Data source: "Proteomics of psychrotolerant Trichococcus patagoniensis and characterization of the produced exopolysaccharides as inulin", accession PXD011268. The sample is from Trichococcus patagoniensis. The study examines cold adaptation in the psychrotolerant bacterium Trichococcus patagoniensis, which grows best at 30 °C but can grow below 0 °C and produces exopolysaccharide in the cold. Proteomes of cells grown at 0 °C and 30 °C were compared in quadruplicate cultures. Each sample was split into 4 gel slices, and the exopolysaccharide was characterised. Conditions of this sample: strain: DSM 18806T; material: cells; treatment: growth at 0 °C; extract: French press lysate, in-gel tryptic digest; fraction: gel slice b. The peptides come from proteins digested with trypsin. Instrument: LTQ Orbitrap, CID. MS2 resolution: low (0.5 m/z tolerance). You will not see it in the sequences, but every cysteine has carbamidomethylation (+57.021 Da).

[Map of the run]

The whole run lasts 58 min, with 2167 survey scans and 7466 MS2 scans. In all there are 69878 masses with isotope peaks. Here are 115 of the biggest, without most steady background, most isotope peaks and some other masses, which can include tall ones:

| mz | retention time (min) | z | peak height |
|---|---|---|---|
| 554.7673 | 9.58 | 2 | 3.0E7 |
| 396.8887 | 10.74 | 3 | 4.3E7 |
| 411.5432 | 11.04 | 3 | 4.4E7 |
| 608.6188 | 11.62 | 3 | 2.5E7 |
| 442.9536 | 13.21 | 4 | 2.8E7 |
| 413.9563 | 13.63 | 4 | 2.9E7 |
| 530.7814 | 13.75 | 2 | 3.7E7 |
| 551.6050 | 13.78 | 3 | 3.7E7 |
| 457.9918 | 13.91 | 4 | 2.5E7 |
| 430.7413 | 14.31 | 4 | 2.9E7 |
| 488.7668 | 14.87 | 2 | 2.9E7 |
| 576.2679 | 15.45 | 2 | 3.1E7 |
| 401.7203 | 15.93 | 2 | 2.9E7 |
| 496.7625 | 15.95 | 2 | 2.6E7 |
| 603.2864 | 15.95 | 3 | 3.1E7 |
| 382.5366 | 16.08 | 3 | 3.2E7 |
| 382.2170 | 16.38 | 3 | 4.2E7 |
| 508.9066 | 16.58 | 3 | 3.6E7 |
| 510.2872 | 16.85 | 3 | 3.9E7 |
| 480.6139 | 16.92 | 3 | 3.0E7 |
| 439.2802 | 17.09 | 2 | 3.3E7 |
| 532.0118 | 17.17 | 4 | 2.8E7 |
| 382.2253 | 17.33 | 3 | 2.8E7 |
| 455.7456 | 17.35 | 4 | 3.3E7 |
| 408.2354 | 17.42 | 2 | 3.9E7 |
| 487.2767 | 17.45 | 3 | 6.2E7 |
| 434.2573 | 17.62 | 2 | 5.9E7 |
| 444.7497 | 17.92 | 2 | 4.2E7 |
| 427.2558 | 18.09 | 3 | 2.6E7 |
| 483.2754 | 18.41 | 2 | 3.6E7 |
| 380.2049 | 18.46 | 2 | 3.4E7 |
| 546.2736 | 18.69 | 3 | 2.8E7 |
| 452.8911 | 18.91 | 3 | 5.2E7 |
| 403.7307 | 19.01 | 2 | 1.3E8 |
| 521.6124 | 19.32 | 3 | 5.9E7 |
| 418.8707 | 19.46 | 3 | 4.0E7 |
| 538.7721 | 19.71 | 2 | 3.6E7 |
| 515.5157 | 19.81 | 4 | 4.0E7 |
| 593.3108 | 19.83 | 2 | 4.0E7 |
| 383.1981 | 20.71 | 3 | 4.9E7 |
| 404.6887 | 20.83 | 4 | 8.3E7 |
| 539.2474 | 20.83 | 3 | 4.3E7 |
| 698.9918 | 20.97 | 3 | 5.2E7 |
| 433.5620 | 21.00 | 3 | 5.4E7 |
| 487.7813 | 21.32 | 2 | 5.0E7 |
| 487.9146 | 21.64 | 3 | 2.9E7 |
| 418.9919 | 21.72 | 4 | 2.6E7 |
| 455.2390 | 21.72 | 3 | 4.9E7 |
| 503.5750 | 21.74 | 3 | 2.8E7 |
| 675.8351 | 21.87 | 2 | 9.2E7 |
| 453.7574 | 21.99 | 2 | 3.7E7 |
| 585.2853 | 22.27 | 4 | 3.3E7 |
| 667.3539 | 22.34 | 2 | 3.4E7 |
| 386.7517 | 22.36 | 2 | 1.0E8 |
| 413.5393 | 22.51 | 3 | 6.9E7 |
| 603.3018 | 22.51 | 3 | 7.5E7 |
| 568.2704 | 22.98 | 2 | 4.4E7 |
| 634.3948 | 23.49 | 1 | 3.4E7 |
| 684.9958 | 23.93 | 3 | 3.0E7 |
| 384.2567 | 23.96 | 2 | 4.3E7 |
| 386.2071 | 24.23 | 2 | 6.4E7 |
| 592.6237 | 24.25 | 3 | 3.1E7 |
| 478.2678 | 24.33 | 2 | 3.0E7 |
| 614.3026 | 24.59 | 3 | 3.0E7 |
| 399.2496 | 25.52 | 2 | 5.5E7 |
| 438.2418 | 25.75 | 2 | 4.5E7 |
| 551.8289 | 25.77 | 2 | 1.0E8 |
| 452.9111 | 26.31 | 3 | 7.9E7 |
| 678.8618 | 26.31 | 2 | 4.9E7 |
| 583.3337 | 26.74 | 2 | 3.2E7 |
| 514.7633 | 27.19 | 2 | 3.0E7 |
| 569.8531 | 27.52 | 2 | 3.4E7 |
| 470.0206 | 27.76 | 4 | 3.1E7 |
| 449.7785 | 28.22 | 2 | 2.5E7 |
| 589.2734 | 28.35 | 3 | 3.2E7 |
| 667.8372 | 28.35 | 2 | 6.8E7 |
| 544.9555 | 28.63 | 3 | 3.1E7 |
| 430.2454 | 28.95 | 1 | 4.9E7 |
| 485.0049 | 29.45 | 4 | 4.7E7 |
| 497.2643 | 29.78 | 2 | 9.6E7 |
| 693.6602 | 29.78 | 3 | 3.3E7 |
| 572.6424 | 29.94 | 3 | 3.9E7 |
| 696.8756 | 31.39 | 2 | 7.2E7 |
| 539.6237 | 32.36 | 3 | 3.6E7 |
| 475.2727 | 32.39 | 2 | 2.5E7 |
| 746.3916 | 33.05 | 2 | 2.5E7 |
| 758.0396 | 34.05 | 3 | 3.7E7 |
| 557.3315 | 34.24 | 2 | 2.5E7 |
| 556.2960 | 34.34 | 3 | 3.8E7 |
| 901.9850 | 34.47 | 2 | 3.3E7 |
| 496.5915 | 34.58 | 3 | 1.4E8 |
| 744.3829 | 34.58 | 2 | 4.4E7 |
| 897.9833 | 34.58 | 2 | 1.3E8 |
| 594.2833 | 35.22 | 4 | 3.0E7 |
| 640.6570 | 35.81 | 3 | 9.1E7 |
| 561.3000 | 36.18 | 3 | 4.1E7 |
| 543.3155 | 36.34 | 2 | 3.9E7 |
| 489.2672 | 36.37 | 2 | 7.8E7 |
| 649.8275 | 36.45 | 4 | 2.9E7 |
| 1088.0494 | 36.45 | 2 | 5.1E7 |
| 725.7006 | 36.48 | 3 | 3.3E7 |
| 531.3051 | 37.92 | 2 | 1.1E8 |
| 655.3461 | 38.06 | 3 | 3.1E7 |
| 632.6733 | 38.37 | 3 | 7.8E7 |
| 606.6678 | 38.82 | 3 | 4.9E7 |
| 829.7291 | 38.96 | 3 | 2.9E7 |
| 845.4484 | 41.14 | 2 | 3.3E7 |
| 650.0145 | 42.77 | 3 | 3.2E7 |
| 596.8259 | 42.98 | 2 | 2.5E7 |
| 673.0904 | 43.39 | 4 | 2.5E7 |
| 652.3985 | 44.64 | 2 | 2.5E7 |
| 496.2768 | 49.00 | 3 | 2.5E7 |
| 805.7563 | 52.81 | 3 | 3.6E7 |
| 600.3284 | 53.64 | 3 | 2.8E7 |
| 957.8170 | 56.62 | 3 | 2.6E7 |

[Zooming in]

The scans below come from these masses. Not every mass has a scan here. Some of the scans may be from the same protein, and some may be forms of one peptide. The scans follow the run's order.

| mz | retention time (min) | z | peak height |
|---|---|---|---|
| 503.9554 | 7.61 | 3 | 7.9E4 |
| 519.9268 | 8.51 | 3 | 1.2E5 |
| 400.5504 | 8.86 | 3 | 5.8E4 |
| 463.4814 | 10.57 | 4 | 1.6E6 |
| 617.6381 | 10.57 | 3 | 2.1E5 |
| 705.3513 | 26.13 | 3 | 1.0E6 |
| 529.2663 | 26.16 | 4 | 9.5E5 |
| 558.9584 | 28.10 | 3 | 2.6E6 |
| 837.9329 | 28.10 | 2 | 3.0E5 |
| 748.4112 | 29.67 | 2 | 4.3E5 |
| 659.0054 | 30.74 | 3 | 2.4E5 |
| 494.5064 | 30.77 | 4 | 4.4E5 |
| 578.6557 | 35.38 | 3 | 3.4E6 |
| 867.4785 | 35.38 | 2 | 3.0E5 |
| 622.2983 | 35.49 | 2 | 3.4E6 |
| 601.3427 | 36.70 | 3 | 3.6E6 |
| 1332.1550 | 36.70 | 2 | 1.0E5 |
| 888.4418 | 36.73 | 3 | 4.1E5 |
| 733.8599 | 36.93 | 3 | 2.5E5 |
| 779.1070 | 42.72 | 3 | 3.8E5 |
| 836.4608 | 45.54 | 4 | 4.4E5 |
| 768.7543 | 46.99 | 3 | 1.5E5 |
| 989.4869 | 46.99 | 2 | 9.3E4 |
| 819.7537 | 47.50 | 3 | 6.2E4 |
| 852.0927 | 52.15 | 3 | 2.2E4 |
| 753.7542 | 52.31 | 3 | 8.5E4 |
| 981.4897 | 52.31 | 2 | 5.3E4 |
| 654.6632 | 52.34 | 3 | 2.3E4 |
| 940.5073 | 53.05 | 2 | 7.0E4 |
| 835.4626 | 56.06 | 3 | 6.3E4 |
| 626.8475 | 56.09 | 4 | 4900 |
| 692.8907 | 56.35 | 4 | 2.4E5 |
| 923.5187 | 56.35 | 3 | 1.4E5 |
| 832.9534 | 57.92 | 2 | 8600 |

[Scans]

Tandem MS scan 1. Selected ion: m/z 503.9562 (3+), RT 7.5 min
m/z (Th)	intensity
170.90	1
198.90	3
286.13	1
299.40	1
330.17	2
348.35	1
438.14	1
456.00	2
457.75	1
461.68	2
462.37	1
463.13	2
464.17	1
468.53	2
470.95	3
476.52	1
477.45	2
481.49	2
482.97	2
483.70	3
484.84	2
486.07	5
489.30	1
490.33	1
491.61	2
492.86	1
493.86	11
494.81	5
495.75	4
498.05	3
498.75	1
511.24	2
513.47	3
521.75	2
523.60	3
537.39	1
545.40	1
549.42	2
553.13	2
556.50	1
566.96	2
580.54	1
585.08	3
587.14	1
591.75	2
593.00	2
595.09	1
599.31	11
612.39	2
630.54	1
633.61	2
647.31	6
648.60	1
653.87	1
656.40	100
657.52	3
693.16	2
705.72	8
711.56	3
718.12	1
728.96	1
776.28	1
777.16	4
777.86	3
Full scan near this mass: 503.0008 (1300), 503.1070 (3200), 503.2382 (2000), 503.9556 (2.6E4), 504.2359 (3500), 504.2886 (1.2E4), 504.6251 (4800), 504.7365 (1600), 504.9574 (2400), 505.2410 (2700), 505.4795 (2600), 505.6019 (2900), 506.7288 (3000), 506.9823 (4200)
Leading candidate: VVERGDHETLVKK (confidence 95%)
Assignments:
591.75 → y10++
656.40 → y11++ or b6

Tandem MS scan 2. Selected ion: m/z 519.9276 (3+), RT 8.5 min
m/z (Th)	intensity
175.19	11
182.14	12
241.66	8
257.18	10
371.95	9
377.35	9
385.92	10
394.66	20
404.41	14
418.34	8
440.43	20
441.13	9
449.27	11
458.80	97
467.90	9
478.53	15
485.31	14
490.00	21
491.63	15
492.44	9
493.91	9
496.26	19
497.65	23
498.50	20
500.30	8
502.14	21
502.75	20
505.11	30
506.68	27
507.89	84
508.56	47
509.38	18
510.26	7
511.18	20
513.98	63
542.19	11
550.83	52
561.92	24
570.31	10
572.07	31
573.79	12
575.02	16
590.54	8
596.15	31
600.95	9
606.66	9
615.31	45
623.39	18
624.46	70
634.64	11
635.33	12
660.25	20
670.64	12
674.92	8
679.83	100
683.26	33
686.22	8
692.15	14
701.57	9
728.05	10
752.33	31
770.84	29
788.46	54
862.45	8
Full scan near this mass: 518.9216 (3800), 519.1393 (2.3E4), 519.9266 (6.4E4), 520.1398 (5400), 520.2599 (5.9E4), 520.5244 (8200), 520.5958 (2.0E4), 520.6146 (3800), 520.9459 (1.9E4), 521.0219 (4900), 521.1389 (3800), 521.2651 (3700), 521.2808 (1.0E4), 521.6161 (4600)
Leading candidate: QAEEAIKQNQQDR (confidence 99%)
Assignments:
175.19 → y1
182.14 → b2-H2O
385.92 → b7++ or y6-H2O++
394.66 → y6++
418.34 → y3
458.80 → y7++
513.98 → prec-H2O+++
550.83 → y9++
615.31 → y10++
660.25 → y5
679.83 → y11++
788.46 → y6

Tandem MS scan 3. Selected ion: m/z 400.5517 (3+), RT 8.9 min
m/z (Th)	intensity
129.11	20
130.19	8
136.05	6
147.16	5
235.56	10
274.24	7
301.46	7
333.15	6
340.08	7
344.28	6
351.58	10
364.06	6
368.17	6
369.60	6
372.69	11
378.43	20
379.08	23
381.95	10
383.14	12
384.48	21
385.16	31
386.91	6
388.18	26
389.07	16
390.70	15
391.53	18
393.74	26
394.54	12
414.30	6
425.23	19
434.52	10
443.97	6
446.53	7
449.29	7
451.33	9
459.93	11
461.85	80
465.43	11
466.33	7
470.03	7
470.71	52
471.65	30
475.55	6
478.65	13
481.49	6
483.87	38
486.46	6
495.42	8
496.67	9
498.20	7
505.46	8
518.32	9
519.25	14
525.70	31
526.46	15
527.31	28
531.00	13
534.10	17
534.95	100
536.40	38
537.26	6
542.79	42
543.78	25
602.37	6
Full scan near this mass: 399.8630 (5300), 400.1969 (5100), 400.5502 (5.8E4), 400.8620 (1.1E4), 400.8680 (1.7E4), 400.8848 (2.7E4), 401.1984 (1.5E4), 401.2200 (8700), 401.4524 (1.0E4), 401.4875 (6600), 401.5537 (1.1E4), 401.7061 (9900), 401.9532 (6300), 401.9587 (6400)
Leading candidate: MKENVKHWK (confidence 98%)
Assignments:
129.11 → y1-H2O
147.16 → y1
333.15 → y2
434.52 → b7++
470.71 → y7++
527.31 → b8++
534.95 → y8++
602.37 → b5

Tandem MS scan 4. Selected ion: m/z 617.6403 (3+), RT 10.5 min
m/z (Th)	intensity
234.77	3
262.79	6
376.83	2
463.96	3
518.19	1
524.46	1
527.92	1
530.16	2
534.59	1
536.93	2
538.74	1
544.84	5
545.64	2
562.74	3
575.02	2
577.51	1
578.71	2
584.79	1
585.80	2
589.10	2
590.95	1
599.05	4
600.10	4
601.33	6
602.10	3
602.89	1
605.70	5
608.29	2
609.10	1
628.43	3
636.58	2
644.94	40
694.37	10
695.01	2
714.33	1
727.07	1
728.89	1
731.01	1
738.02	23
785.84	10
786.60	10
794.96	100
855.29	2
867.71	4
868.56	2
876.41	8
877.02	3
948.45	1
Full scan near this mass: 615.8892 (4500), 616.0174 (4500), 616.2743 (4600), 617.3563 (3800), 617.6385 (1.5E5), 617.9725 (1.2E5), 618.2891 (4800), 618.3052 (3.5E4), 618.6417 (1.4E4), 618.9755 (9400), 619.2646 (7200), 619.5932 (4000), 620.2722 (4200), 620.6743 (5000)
Leading candidate: VYNSVSENEDASRRPK (confidence 99%)
Assignments:
601.33 → y10++
644.94 → y11++
694.37 → y12++
738.02 → y13++
785.84 → y14-H2O++
794.96 → y14++
876.41 → y15++

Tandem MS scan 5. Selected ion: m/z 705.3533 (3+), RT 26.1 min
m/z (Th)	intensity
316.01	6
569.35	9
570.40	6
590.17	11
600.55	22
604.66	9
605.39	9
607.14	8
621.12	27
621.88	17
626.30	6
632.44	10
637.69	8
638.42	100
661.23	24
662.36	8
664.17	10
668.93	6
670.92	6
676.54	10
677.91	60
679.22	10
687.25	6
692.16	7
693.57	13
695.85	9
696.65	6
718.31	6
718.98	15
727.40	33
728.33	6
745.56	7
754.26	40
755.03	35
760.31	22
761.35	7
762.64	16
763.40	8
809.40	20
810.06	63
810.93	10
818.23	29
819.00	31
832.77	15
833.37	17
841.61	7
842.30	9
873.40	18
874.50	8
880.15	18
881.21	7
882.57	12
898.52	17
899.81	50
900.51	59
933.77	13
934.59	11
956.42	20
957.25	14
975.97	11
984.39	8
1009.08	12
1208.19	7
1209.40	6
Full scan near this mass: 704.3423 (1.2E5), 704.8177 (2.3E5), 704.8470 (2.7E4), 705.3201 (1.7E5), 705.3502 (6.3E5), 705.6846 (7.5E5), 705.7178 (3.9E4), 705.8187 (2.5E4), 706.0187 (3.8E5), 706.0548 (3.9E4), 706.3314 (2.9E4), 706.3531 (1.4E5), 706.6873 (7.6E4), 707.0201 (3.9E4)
Leading candidate: SDLYQACHHELVASALATK (confidence 99%)
Assignments:
316.01 → b3
590.17 → y6
600.55 → y16+++
607.14 → b5
621.12 → b10++
638.42 → y12++ or y17+++
661.23 → y7
662.36 → y7 isotope
676.54 → y18+++
677.91 → b11++
718.31 → b12-H2O++
718.98 → y13++
727.40 → b12++
754.26 → y14++
760.31 → y8
761.35 → y8 isotope
762.64 → b13++
809.40 → y15-H2O++
818.23 → y15++
832.77 → b15-H2O++
842.30 → b15++
873.40 → y9
874.50 → y9 isotope
898.52 → b16++
899.81 → y16++
933.77 → b17++
956.42 → y17++

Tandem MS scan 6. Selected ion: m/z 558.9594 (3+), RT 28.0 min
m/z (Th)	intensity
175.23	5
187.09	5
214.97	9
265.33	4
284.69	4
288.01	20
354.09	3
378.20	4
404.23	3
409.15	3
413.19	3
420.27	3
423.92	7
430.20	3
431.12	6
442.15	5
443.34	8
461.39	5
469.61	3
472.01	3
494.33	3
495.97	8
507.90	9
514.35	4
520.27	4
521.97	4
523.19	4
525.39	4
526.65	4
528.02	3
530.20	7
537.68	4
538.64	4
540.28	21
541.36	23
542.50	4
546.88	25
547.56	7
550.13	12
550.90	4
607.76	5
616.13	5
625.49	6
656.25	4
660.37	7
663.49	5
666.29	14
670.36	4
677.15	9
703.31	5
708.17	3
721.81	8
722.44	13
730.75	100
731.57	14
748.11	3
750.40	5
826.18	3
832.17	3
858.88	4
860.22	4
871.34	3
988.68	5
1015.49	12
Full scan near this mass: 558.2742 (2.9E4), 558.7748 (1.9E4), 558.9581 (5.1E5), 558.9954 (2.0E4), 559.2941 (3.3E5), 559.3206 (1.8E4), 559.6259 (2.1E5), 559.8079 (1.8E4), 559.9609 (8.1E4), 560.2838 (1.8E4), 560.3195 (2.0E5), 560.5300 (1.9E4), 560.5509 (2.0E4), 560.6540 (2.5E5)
Leading candidate: TIETLEKEAINEER (confidence 99%)
Assignments:
175.23 → y1
214.97 → b2
540.28 → b5-H2O
616.13 → y10++
660.37 → y5
666.29 → y11++
730.75 → y12++
988.68 → y8
1015.49 → b9

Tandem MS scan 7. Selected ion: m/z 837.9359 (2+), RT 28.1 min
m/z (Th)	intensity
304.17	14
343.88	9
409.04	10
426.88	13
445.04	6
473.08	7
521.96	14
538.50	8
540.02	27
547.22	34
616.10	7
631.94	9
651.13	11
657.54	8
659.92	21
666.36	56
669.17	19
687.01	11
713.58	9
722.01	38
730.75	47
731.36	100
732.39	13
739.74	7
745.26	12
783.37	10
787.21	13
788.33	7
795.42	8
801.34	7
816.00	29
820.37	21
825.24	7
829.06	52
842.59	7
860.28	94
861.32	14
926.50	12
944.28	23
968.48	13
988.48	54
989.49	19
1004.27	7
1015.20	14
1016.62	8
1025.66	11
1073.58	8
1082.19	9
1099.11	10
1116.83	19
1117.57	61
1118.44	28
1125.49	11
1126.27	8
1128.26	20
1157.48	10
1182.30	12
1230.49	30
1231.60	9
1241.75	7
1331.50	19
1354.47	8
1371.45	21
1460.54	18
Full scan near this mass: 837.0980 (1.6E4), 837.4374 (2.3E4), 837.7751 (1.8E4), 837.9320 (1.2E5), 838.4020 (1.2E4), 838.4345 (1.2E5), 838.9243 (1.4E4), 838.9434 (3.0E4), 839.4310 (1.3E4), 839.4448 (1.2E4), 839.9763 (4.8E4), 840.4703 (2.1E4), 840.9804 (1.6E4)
Same neutral mass as scan 6, in a different charge state and at about the same time. Shared peaks include scan 6's b9, y8, y10++, y11++ and y12++.
Leading candidate: TIETLEKEAINEER (confidence 99%)
Assignments:
304.17 → y2
343.88 → b3
445.04 → b4
540.02 → b5-H2O
547.22 → y4
616.10 → y10++
666.36 → y11++
669.17 → b6-H2O
687.01 → b6
722.01 → y12-H2O++
730.75 → y12++
731.36 → y6
732.39 → y6 isotope
787.21 → y13++ or a7
829.06 → prec-H2O++
860.28 → y7
861.32 → y7 isotope
944.28 → b8
988.48 → y8
989.49 → y8 isotope
1015.20 → b9
1117.57 → y9
1118.44 → y9 isotope
1230.49 → y10
1231.60 → y10 isotope
1331.50 → y11
1354.47 → b12-NH3
1371.45 → b12
1460.54 → y12

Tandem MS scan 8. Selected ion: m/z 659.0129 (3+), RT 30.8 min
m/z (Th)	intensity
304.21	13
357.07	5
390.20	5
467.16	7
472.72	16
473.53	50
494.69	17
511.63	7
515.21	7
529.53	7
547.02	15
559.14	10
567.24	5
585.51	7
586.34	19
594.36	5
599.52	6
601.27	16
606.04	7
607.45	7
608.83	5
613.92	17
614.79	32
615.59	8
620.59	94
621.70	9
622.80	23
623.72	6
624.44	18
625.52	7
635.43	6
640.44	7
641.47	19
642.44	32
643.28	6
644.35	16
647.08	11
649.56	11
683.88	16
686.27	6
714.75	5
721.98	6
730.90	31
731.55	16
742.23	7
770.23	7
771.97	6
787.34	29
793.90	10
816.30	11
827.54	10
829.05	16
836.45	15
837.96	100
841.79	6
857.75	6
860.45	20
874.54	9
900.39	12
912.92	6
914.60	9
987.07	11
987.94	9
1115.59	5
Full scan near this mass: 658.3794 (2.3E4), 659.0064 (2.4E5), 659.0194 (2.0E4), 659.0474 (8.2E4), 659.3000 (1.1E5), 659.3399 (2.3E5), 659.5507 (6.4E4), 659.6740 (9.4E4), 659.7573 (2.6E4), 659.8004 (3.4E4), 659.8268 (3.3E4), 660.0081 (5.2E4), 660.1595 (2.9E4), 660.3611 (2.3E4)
Relative to scan 7, the neutral mass is about 300.16 Da heavier. Shared peaks include that scan's y2, y4, y7 and y12++. Shifted by that mass: that scan's b3 to 644.35 (b6 here).
Leading candidate: DGKTIETLEKEAINEER (confidence 99%)
Assignments:
304.21 → y2
494.69 → y8++ or b9++
515.21 → b5
547.02 → y4
559.14 → y14+++ or y9++
601.27 → b16+++
613.92 → b11-H2O++
620.59 → y16+++
622.80 → b11++
642.44 → y5-H2O
644.35 → b6
649.56 → b12-H2O++
730.90 → y12++
771.97 → b14++
787.34 → y13++
827.54 → b15-H2O++
829.05 → y14-H2O++
836.45 → b15++
837.96 → y14++
860.45 → y7
1115.59 → b10

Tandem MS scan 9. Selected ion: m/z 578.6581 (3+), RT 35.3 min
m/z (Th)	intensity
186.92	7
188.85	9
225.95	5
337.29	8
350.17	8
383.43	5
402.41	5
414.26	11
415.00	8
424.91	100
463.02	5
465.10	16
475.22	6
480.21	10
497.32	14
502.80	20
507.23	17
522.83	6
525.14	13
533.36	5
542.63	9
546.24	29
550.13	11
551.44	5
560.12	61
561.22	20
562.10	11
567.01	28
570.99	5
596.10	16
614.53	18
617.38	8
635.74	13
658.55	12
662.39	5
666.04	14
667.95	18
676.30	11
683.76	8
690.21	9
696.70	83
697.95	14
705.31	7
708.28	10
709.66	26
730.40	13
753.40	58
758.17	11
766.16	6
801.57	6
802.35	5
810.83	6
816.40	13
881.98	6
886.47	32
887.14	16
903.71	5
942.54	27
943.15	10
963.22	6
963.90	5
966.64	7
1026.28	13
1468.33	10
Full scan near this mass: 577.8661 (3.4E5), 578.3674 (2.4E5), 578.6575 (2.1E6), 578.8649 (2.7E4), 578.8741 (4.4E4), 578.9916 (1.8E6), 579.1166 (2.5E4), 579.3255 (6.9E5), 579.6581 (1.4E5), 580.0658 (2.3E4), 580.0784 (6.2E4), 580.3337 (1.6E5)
Leading candidate: LDIGGSDIDPHVIAIAK (confidence 99%)
Assignments:
402.41 → y4
424.91 → y8++
465.10 → y14+++
497.32 → y5-H2O
502.80 → y15+++
525.14 → b6-H2O
614.53 → y6
696.70 → y14++
753.40 → y15++
810.83 → y16++
886.47 → b9

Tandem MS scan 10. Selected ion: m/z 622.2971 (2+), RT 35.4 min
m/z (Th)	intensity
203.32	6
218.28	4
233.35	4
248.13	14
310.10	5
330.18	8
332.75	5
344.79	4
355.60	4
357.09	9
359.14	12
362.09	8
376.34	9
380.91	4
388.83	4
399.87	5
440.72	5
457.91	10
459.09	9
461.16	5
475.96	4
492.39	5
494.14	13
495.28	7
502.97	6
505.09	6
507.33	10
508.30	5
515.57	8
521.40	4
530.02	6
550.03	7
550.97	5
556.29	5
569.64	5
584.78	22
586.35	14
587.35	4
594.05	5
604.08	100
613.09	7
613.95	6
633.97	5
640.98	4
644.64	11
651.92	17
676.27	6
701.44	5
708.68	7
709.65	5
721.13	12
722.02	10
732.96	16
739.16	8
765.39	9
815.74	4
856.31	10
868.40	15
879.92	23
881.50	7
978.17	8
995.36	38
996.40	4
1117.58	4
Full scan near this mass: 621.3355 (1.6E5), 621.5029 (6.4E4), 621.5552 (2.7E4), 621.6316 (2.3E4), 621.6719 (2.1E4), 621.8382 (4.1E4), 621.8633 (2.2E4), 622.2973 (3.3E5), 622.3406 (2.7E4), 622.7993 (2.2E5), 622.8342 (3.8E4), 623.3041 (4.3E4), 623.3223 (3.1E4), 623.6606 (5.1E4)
Leading candidate: TFDDLFEQTK (confidence 99%)
Assignments:
248.13 → y2
359.14 → y3-NH3
376.34 → y3
440.72 → y7++
461.16 → b4-H2O
505.09 → y4
739.16 → b6
765.39 → y6
868.40 → b7
995.36 → y8

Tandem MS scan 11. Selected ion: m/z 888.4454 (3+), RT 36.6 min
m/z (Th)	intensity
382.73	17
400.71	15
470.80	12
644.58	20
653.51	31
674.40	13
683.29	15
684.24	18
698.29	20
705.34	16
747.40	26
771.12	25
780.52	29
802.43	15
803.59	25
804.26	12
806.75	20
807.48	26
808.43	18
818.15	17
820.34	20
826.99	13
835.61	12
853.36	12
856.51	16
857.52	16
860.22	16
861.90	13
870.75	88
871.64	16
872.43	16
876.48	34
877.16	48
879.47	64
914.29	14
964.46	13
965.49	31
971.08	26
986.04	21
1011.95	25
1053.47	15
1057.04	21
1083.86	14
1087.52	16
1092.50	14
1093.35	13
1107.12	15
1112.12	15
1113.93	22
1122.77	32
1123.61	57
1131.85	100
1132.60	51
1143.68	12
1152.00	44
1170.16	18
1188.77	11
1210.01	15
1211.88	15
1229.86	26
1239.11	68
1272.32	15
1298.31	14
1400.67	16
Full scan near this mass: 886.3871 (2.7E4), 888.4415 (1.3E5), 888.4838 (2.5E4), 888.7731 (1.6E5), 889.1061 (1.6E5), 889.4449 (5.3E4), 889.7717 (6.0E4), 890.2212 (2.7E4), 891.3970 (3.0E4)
Leading candidate: SVTLPSTEEIIQGTNSSTLDSAAADR (confidence 90%)
Assignments:
683.29 → y14++
705.34 → y7
747.40 → y15++
804.26 → y16++
971.08 → b19-H2O++
1083.86 → y21++
1131.85 → y22++
1152.00 → b23++
1188.77 → y23++
1239.11 → y24++

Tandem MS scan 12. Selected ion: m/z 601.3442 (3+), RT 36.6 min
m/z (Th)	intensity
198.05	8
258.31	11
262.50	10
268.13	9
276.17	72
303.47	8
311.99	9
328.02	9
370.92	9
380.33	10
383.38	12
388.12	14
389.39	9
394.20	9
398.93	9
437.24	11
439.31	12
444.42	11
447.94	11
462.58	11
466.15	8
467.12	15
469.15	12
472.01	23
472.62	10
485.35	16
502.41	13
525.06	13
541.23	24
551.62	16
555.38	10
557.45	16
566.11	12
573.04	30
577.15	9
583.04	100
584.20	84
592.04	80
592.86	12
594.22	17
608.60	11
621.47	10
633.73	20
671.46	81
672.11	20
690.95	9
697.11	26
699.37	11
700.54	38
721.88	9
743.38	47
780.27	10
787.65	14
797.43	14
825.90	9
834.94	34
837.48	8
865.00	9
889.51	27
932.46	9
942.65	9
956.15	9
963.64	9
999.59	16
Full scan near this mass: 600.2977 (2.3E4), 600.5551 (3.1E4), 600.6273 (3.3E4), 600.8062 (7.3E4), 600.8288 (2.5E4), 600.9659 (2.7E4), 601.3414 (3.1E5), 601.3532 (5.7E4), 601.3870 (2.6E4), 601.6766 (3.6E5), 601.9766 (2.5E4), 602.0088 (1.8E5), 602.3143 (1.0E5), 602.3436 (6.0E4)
Leading candidate: no confident match

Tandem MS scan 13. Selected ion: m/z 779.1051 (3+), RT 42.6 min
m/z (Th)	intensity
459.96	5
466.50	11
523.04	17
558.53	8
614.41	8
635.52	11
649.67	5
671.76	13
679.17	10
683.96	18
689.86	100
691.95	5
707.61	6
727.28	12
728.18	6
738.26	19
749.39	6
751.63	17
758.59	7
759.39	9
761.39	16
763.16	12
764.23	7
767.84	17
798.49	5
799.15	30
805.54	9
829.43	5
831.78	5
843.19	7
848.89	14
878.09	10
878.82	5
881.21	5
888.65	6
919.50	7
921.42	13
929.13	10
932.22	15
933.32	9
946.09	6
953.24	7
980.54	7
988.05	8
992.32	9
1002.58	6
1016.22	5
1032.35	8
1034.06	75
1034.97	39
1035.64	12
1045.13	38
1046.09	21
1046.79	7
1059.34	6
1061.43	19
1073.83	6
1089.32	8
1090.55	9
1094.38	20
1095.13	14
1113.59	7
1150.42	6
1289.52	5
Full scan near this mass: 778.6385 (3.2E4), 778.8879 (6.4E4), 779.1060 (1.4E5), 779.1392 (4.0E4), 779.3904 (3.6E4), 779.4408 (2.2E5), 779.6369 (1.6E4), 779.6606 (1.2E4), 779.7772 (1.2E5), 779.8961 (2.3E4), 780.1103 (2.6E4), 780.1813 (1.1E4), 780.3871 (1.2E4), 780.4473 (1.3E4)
Leading candidate: VNPNTLVSQIGVGQQQLVEIAK (confidence 40%)
Assignments:
635.52 → y12++
691.95 → y13++
738.26 → b7
759.39 → b15-H2O++
799.15 → y15++
848.89 → y16++
1061.43 → y20++
1095.13 → b21++
1113.59 → y10

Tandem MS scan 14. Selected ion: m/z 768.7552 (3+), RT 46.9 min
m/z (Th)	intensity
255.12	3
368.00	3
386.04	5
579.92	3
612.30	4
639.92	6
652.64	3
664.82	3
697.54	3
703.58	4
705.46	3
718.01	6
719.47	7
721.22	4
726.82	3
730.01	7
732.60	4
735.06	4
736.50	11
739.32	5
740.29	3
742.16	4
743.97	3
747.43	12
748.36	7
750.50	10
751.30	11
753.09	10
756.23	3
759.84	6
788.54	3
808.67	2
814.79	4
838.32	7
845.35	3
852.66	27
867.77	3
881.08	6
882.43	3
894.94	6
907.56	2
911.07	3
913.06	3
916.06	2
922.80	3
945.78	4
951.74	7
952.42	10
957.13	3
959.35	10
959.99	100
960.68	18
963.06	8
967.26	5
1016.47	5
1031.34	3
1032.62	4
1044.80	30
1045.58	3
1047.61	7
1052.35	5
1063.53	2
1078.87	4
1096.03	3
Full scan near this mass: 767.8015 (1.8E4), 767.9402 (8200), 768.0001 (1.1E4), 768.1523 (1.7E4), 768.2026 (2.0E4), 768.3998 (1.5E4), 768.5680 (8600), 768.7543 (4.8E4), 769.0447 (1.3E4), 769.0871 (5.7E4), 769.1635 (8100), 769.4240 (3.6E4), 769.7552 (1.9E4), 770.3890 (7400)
Leading candidate: NTGLPWELGLAEAHQTLVLNK (confidence 90%)
Assignments:
255.12 → b3-H2O
612.30 → y11++
736.50 → b14-H2O++
952.42 → y8
959.99 → y17++
1044.80 → y19++

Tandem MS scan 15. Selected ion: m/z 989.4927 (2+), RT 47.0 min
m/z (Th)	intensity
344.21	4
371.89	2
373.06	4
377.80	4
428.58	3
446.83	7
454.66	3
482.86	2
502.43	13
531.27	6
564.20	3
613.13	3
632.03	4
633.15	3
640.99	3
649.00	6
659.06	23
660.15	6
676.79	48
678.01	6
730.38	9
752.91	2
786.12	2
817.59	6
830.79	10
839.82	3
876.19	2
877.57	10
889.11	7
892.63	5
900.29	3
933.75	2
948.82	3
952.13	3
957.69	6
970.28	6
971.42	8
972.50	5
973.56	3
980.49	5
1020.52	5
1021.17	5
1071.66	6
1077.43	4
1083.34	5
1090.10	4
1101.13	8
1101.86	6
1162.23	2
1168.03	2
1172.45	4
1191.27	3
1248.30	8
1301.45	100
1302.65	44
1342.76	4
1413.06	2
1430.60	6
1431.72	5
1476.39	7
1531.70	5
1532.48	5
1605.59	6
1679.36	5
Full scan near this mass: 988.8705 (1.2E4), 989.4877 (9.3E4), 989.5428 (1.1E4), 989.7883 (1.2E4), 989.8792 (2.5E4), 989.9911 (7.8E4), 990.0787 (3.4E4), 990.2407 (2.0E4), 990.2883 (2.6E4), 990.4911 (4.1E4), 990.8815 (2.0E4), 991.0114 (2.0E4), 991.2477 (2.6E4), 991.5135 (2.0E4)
Leading candidate: WLM(+15.99)TEPDVLFLDEPTR (confidence 99%)
Assignments:
373.06 → y3
446.83 → b3
502.43 → y4
649.00 → a5
659.06 → b5-H2O
660.15 → b5-H2O isotope
730.38 → y6
830.79 → y14-H2O++
839.82 → y14++
877.57 → y7
889.11 → b7
970.28 → b8-H2O
980.49 → prec-H2O++
1083.34 → b9-H2O
1248.30 → b10
1301.45 → y11
1302.65 → y11 isotope
1430.60 → y12
1431.72 → y12 isotope
1476.39 → b12
1531.70 → y13
1605.59 → b13

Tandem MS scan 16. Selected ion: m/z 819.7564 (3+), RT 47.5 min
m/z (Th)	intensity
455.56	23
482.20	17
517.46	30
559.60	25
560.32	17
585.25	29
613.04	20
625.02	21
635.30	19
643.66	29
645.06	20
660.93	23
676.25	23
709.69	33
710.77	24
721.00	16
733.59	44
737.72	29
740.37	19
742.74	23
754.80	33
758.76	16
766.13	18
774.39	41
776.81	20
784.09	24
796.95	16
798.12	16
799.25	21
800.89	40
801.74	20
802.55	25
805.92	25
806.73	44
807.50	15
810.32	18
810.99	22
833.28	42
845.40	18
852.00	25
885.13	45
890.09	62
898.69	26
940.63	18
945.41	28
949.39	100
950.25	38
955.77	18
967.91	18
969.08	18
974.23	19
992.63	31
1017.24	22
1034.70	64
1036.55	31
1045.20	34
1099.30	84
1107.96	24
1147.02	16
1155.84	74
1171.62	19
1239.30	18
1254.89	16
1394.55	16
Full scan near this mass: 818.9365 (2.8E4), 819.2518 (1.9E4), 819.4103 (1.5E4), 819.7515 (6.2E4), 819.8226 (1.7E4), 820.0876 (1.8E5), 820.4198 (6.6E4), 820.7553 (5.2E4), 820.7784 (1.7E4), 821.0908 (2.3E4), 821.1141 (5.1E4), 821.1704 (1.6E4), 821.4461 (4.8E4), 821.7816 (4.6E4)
Leading candidate: M(+15.99)KTYQLMATAASGIEAITGNELK (confidence 45%); MKTYQLM(+15.99)ATAASGIEAITGNELK (confidence 45%)
Same sequence; the site is what is uncertain.
Assignments (first sequence):
560.32 → y5
742.74 → b14++
774.39 → y7
798.12 → b15-H2O++
806.73 → b15++
845.40 → y8
890.09 → b17-H2O++
940.63 → b18-H2O++
949.39 → b18++
1099.30 → b21++
1155.84 → y22++

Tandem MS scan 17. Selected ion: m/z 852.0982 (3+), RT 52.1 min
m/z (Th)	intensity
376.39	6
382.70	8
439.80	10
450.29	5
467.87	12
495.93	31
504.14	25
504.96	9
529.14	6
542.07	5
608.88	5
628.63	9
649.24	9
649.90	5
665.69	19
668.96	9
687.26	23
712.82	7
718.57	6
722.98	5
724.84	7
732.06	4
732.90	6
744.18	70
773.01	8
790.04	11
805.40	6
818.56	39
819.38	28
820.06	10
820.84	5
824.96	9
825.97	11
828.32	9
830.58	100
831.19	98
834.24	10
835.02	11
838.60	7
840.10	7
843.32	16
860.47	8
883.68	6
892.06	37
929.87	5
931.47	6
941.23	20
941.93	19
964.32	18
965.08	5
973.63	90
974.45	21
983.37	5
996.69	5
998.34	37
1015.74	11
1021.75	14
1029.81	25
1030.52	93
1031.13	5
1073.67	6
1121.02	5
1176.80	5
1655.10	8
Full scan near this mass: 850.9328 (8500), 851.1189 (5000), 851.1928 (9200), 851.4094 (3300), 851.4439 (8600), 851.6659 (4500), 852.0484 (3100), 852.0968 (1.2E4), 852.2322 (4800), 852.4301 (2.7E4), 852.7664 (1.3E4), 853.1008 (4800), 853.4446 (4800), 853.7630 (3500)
Leading candidate: (-17.03)-QVDGIIYM(+15.99)GNKITDELRAEFSR (confidence 99%)
Assignments:
439.80 → y7++
504.14 → y8++
668.96 → y11++
687.26 → y17+++
732.90 → y12++
744.18 → y19+++
790.04 → y13++
818.56 → y14++
860.47 → y7-H2O
892.06 → y15++
973.63 → y16++ or b17++
1029.81 → y17++
1073.67 → b19++

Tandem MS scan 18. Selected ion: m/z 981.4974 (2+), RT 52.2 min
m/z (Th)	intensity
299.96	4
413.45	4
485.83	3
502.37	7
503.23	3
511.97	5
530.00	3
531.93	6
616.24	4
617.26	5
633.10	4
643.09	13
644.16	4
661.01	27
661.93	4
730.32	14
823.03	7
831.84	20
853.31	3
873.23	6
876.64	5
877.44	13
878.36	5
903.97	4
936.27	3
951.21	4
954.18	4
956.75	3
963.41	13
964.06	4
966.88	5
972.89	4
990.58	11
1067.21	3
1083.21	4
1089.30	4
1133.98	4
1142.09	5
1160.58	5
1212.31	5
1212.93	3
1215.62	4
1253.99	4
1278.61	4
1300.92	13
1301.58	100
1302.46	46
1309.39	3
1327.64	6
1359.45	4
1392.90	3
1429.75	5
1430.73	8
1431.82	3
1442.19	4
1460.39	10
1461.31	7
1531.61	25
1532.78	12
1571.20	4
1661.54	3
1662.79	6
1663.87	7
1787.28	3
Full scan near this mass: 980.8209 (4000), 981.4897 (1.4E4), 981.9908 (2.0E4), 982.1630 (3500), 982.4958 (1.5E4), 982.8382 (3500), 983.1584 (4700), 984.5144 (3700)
Relative to scan 15, this peptide measures about 15.99 Da lighter. Shared peaks include that scan's y4, y6, y7, y11, y12 and y13. Moved by the same mass, divided by the ion's charge: that scan's b7 to 873.23, b12 to 1460.39, y14++ to 831.84.
Leading candidate: WLMTEPDVLFLDEPTR (confidence 99%)
Assignments:
299.96 → b2
502.37 → y4
503.23 → y4 isotope
617.26 → y5
633.10 → a5
643.09 → b5-H2O
644.16 → b5-H2O isotope
661.01 → b5
661.93 → b5 isotope
730.32 → y6
831.84 → y14++
873.23 → b7
877.44 → y7
878.36 → y7 isotope
990.58 → y8
1301.58 → y11
1302.46 → y11 isotope
1327.64 → b11-H2O
1430.73 → y12
1431.82 → y12 isotope
1460.39 → b12
1461.31 → b12 isotope
1531.61 → y13
1532.78 → y13 isotope
1662.79 → y14

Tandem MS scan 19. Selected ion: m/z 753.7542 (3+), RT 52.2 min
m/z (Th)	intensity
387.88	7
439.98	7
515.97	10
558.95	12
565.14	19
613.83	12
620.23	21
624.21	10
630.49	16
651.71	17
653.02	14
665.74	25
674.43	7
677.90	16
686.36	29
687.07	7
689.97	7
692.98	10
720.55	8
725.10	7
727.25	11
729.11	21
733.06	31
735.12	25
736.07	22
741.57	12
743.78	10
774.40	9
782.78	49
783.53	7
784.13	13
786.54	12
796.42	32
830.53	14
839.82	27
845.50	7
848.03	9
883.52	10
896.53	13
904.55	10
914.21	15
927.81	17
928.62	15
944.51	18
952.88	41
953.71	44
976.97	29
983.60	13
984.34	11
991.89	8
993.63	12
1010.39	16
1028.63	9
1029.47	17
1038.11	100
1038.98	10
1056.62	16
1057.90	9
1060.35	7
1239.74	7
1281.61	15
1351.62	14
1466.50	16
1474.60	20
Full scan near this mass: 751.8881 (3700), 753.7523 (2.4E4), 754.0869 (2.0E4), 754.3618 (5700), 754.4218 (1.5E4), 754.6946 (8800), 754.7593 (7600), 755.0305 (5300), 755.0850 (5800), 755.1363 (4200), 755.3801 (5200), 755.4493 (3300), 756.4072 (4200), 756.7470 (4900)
Leading candidate: ALGLNLLM(+15.99)DIRENTTLASLGK (confidence 99%)
Assignments:
613.83 → b11++
782.78 → y14++
839.82 → y15++
904.55 → y9
952.88 → y17++
1028.63 → b19++
1038.11 → y19++

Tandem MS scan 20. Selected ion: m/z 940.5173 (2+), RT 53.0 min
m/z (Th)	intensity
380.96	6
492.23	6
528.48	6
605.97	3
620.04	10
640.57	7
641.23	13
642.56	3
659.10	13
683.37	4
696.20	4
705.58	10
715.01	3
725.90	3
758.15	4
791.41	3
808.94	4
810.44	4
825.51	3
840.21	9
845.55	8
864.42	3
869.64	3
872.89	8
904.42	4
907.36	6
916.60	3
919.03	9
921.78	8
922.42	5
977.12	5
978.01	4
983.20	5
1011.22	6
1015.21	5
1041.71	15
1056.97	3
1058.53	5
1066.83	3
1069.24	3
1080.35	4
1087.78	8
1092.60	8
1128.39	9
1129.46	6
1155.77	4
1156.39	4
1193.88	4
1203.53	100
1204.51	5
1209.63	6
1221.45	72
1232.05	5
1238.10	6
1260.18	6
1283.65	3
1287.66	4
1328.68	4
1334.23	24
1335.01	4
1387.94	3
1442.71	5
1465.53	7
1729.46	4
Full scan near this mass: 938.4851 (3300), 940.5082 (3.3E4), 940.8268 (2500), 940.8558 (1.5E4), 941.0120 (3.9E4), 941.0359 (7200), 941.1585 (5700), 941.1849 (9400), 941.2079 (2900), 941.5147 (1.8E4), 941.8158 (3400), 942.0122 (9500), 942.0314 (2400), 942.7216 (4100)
Leading candidate: LTSIMLPLYDIGAVAM(+15.99)R (confidence 90%)
Assignments:
620.04 → y6
641.23 → b6-H2O
659.10 → b6
1011.22 → y9
1221.45 → y11
1465.53 → y13

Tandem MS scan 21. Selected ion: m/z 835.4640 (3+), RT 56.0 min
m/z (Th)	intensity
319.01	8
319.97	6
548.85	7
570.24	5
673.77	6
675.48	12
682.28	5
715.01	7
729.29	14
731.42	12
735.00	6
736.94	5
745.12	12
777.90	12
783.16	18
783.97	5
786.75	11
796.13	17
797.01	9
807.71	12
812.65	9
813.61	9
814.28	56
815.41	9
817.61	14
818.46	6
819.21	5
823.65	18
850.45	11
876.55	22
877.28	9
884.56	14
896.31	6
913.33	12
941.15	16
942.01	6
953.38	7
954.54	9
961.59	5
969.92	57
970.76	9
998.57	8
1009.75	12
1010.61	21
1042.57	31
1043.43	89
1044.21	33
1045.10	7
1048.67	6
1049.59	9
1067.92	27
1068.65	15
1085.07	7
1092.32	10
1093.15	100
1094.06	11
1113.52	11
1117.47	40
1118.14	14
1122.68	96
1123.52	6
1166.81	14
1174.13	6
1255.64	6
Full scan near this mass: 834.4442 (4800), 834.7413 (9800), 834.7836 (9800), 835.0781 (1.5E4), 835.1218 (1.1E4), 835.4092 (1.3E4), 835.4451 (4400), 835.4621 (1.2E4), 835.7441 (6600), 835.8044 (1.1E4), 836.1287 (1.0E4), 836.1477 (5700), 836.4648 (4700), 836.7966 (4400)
Leading candidate: LM(+15.99)FTDILGTIKNVEVPISQLEK (confidence 99%)
Assignments:
682.28 → b12++
814.28 → y7
815.41 → y7 isotope
819.21 → y15-H2O++
850.45 → b7
884.56 → y16++
913.33 → y8
941.15 → y17++
998.57 → y18++
1042.57 → y9
1049.59 → y19++ or b19-H2O++
1122.68 → y20++
1255.64 → y11

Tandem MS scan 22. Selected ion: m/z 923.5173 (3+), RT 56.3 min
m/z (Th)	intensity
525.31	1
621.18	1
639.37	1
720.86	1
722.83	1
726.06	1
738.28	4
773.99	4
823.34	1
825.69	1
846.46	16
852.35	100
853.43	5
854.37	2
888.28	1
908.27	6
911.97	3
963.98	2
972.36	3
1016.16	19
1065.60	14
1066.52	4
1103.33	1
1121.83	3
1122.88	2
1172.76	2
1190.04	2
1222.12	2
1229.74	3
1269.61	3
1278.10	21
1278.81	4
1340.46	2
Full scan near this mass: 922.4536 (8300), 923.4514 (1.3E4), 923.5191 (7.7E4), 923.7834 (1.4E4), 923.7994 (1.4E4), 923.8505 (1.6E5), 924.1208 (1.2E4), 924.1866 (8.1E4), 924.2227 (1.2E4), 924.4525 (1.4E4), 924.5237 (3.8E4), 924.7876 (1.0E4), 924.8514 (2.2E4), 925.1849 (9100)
Leading candidate: VNPNTLVSQIGVGQQQLVEIAKAFSK (confidence 90%)
Assignments:
738.28 → b7
773.99 → y14++
846.46 → y24-H2O+++
852.35 → y16++
972.36 → y18++
1016.16 → y19++
1065.60 → y20++
1229.74 → y23++
1278.10 → y24++

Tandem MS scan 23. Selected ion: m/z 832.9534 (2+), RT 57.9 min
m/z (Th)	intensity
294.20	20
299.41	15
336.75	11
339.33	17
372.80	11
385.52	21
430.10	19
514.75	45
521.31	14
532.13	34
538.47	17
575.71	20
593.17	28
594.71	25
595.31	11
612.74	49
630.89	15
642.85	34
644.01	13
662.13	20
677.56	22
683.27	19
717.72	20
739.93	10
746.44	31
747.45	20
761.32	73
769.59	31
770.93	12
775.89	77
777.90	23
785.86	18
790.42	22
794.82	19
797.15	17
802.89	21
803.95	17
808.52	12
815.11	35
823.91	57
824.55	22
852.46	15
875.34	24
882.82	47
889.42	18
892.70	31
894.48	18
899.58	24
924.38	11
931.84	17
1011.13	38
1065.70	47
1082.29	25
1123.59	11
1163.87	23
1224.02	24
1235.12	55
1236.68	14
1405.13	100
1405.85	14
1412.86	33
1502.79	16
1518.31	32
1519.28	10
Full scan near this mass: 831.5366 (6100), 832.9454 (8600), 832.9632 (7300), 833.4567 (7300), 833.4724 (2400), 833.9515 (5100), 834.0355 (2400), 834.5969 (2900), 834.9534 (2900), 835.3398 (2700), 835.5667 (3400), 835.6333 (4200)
Leading candidate: (-17.03)-QLSETAYQFIAGLIK (confidence 98%)
Assignments:
372.80 → y3
430.10 → y4
761.32 → y7
775.89 → b7
823.91 → prec-H2O++
889.42 → y8
1235.12 → b11
1518.31 → b14
1519.28 → b14 isotope

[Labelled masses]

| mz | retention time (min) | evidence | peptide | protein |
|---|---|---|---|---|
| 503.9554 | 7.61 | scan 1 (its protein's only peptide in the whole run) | VVERGDHETLVKK | ATP-binding cassette subfamily B protein (A0A2T5IFQ7) (rests on one peptide) |
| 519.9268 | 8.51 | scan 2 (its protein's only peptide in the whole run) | QAEEAIKQNQQDR | polC (rests on one peptide) |
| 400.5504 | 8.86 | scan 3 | MKENVKHWK | Glutamate synthase (NADH) large subunit (A0A2T5IMV9) |
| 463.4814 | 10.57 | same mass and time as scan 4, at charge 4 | VYNSVSENEDASRRPK | Serine protease Do (A0A2T5IEH5) |
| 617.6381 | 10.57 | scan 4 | VYNSVSENEDASRRPK | Serine protease Do (A0A2T5IEH5) |
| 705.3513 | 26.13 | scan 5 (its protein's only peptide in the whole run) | SDLYQACHHELVASALATK | 6-phospho-beta-glucosidase (A0A2T5IDS9) (rests on one peptide) |
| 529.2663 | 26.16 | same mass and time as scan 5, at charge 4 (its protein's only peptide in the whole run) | SDLYQACHHELVASALATK | 6-phospho-beta-glucosidase (A0A2T5IDS9) (rests on one peptide) |
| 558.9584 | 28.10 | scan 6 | TIETLEKEAINEER | Monosaccharide ABC transporter ATP-binding protein (CUT2 family) (A0A2T5INK1) |
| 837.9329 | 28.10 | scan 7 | TIETLEKEAINEER | Monosaccharide ABC transporter ATP-binding protein (CUT2 family) (A0A2T5INK1) |
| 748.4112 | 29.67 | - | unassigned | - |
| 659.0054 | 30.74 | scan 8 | DGKTIETLEKEAINEER | Monosaccharide ABC transporter ATP-binding protein (CUT2 family) (A0A2T5INK1) |
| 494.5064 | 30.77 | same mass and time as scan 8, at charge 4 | DGKTIETLEKEAINEER | Monosaccharide ABC transporter ATP-binding protein (CUT2 family) (A0A2T5INK1) |
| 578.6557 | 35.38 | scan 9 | LDIGGSDIDPHVIAIAK | Putative N6-adenine-specific DNA methylase (A0A2T5IKE1) |
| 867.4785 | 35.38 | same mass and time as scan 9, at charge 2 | LDIGGSDIDPHVIAIAK | Putative N6-adenine-specific DNA methylase (A0A2T5IKE1) |
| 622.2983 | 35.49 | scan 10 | TFDDLFEQTK | Putative N6-adenine-specific DNA methylase (A0A2T5IKE1) |
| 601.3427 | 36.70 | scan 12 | unassigned | - |
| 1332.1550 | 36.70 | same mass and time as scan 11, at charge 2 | SVTLPSTEEIIQGTNSSTLDSAAADR | Carboxyl-terminal processing protease (A0A2T5IKU0) |
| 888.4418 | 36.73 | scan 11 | SVTLPSTEEIIQGTNSSTLDSAAADR | Carboxyl-terminal processing protease (A0A2T5IKU0) |
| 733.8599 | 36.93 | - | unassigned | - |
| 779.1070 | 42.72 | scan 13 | VNPNTLVSQIGVGQQQLVEIAK (only a guess) | Monosaccharide ABC transporter ATP-binding protein (CUT2 family) (A0A2T5INK1), if the peptide is right |
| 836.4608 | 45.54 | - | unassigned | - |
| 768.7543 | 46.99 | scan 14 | NTGLPWELGLAEAHQTLVLNK | Glutamate synthase (NADH) large subunit (A0A2T5IMV9) |
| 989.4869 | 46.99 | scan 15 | WLM(+15.99)TEPDVLFLDEPTR | Monosaccharide ABC transporter ATP-binding protein (CUT2 family) (A0A2T5INK1) |
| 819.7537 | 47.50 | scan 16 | M(+15.99)KTYQLMATAASGIEAITGNELK (site uncertain) | Putative N6-adenine-specific DNA methylase (A0A2T5IKE1) |
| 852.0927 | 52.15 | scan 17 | (-17.03)-QVDGIIYM(+15.99)GNKITDELRAEFSR | Catabolite control protein A (A0A2T5IKK2) |
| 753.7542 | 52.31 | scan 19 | ALGLNLLM(+15.99)DIRENTTLASLGK | Monosaccharide ABC transporter ATP-binding protein (CUT2 family) (A0A2T5INK1) |
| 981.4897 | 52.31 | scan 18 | WLMTEPDVLFLDEPTR | Monosaccharide ABC transporter ATP-binding protein (CUT2 family) (A0A2T5INK1) |
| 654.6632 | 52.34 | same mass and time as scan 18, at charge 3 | WLMTEPDVLFLDEPTR | Monosaccharide ABC transporter ATP-binding protein (CUT2 family) (A0A2T5INK1) |
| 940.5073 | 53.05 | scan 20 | LTSIMLPLYDIGAVAM(+15.99)R | Catabolite control protein A (A0A2T5IKK2) |
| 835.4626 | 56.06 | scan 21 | LM(+15.99)FTDILGTIKNVEVPISQLEK | Glutamine synthetase (A0A2T5IJL2) |
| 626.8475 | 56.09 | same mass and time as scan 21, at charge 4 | LM(+15.99)FTDILGTIKNVEVPISQLEK | Glutamine synthetase (A0A2T5IJL2) |
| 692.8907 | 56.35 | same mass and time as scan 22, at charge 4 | VNPNTLVSQIGVGQQQLVEIAKAFSK | Monosaccharide ABC transporter ATP-binding protein (CUT2 family) (A0A2T5INK1) |
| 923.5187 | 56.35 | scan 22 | VNPNTLVSQIGVGQQQLVEIAKAFSK | Monosaccharide ABC transporter ATP-binding protein (CUT2 family) (A0A2T5INK1) |
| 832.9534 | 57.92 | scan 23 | (-17.03)-QLSETAYQFIAGLIK | Glutamine synthetase (A0A2T5IJL2) |

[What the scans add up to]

- Scans 3 and 14: 2 peptides of Glutamate synthase (NADH) large subunit (C8U37_10539, A0A2T5IMV9). These scans cover residues 1068-1088 and 1198-1206 of its 1525 residues.
- Scans 6, 7, 8, 15, 18, 19 and 22: 5 peptides of Monosaccharide ABC transporter ATP-binding protein (CUT2 family) (C8U37_1047, A0A2T5INK1). These scans cover residues 135-160, 218-234, 350-370 and 420-435 of its 510 residues. Scan 13 may belong here too.
- Scans 9, 10 and 16: 3 peptides of Putative N6-adenine-specific DNA methylase (C8U37_10954, A0A2T5IKE1). These scans cover residues 1-23, 69-78 and 253-269 of its 390 residues.
- Scans 17 and 20: 2 peptides of Catabolite control protein A (C8U37_109115, A0A2T5IKK2). These scans cover residues 119-140 and 288-304 of its 336 residues.
- Scans 21 and 23: 2 peptides of Glutamine synthetase (C8U37_111101, A0A2T5IJL2). These scans cover residues 23-44 and 266-280 of its 444 residues.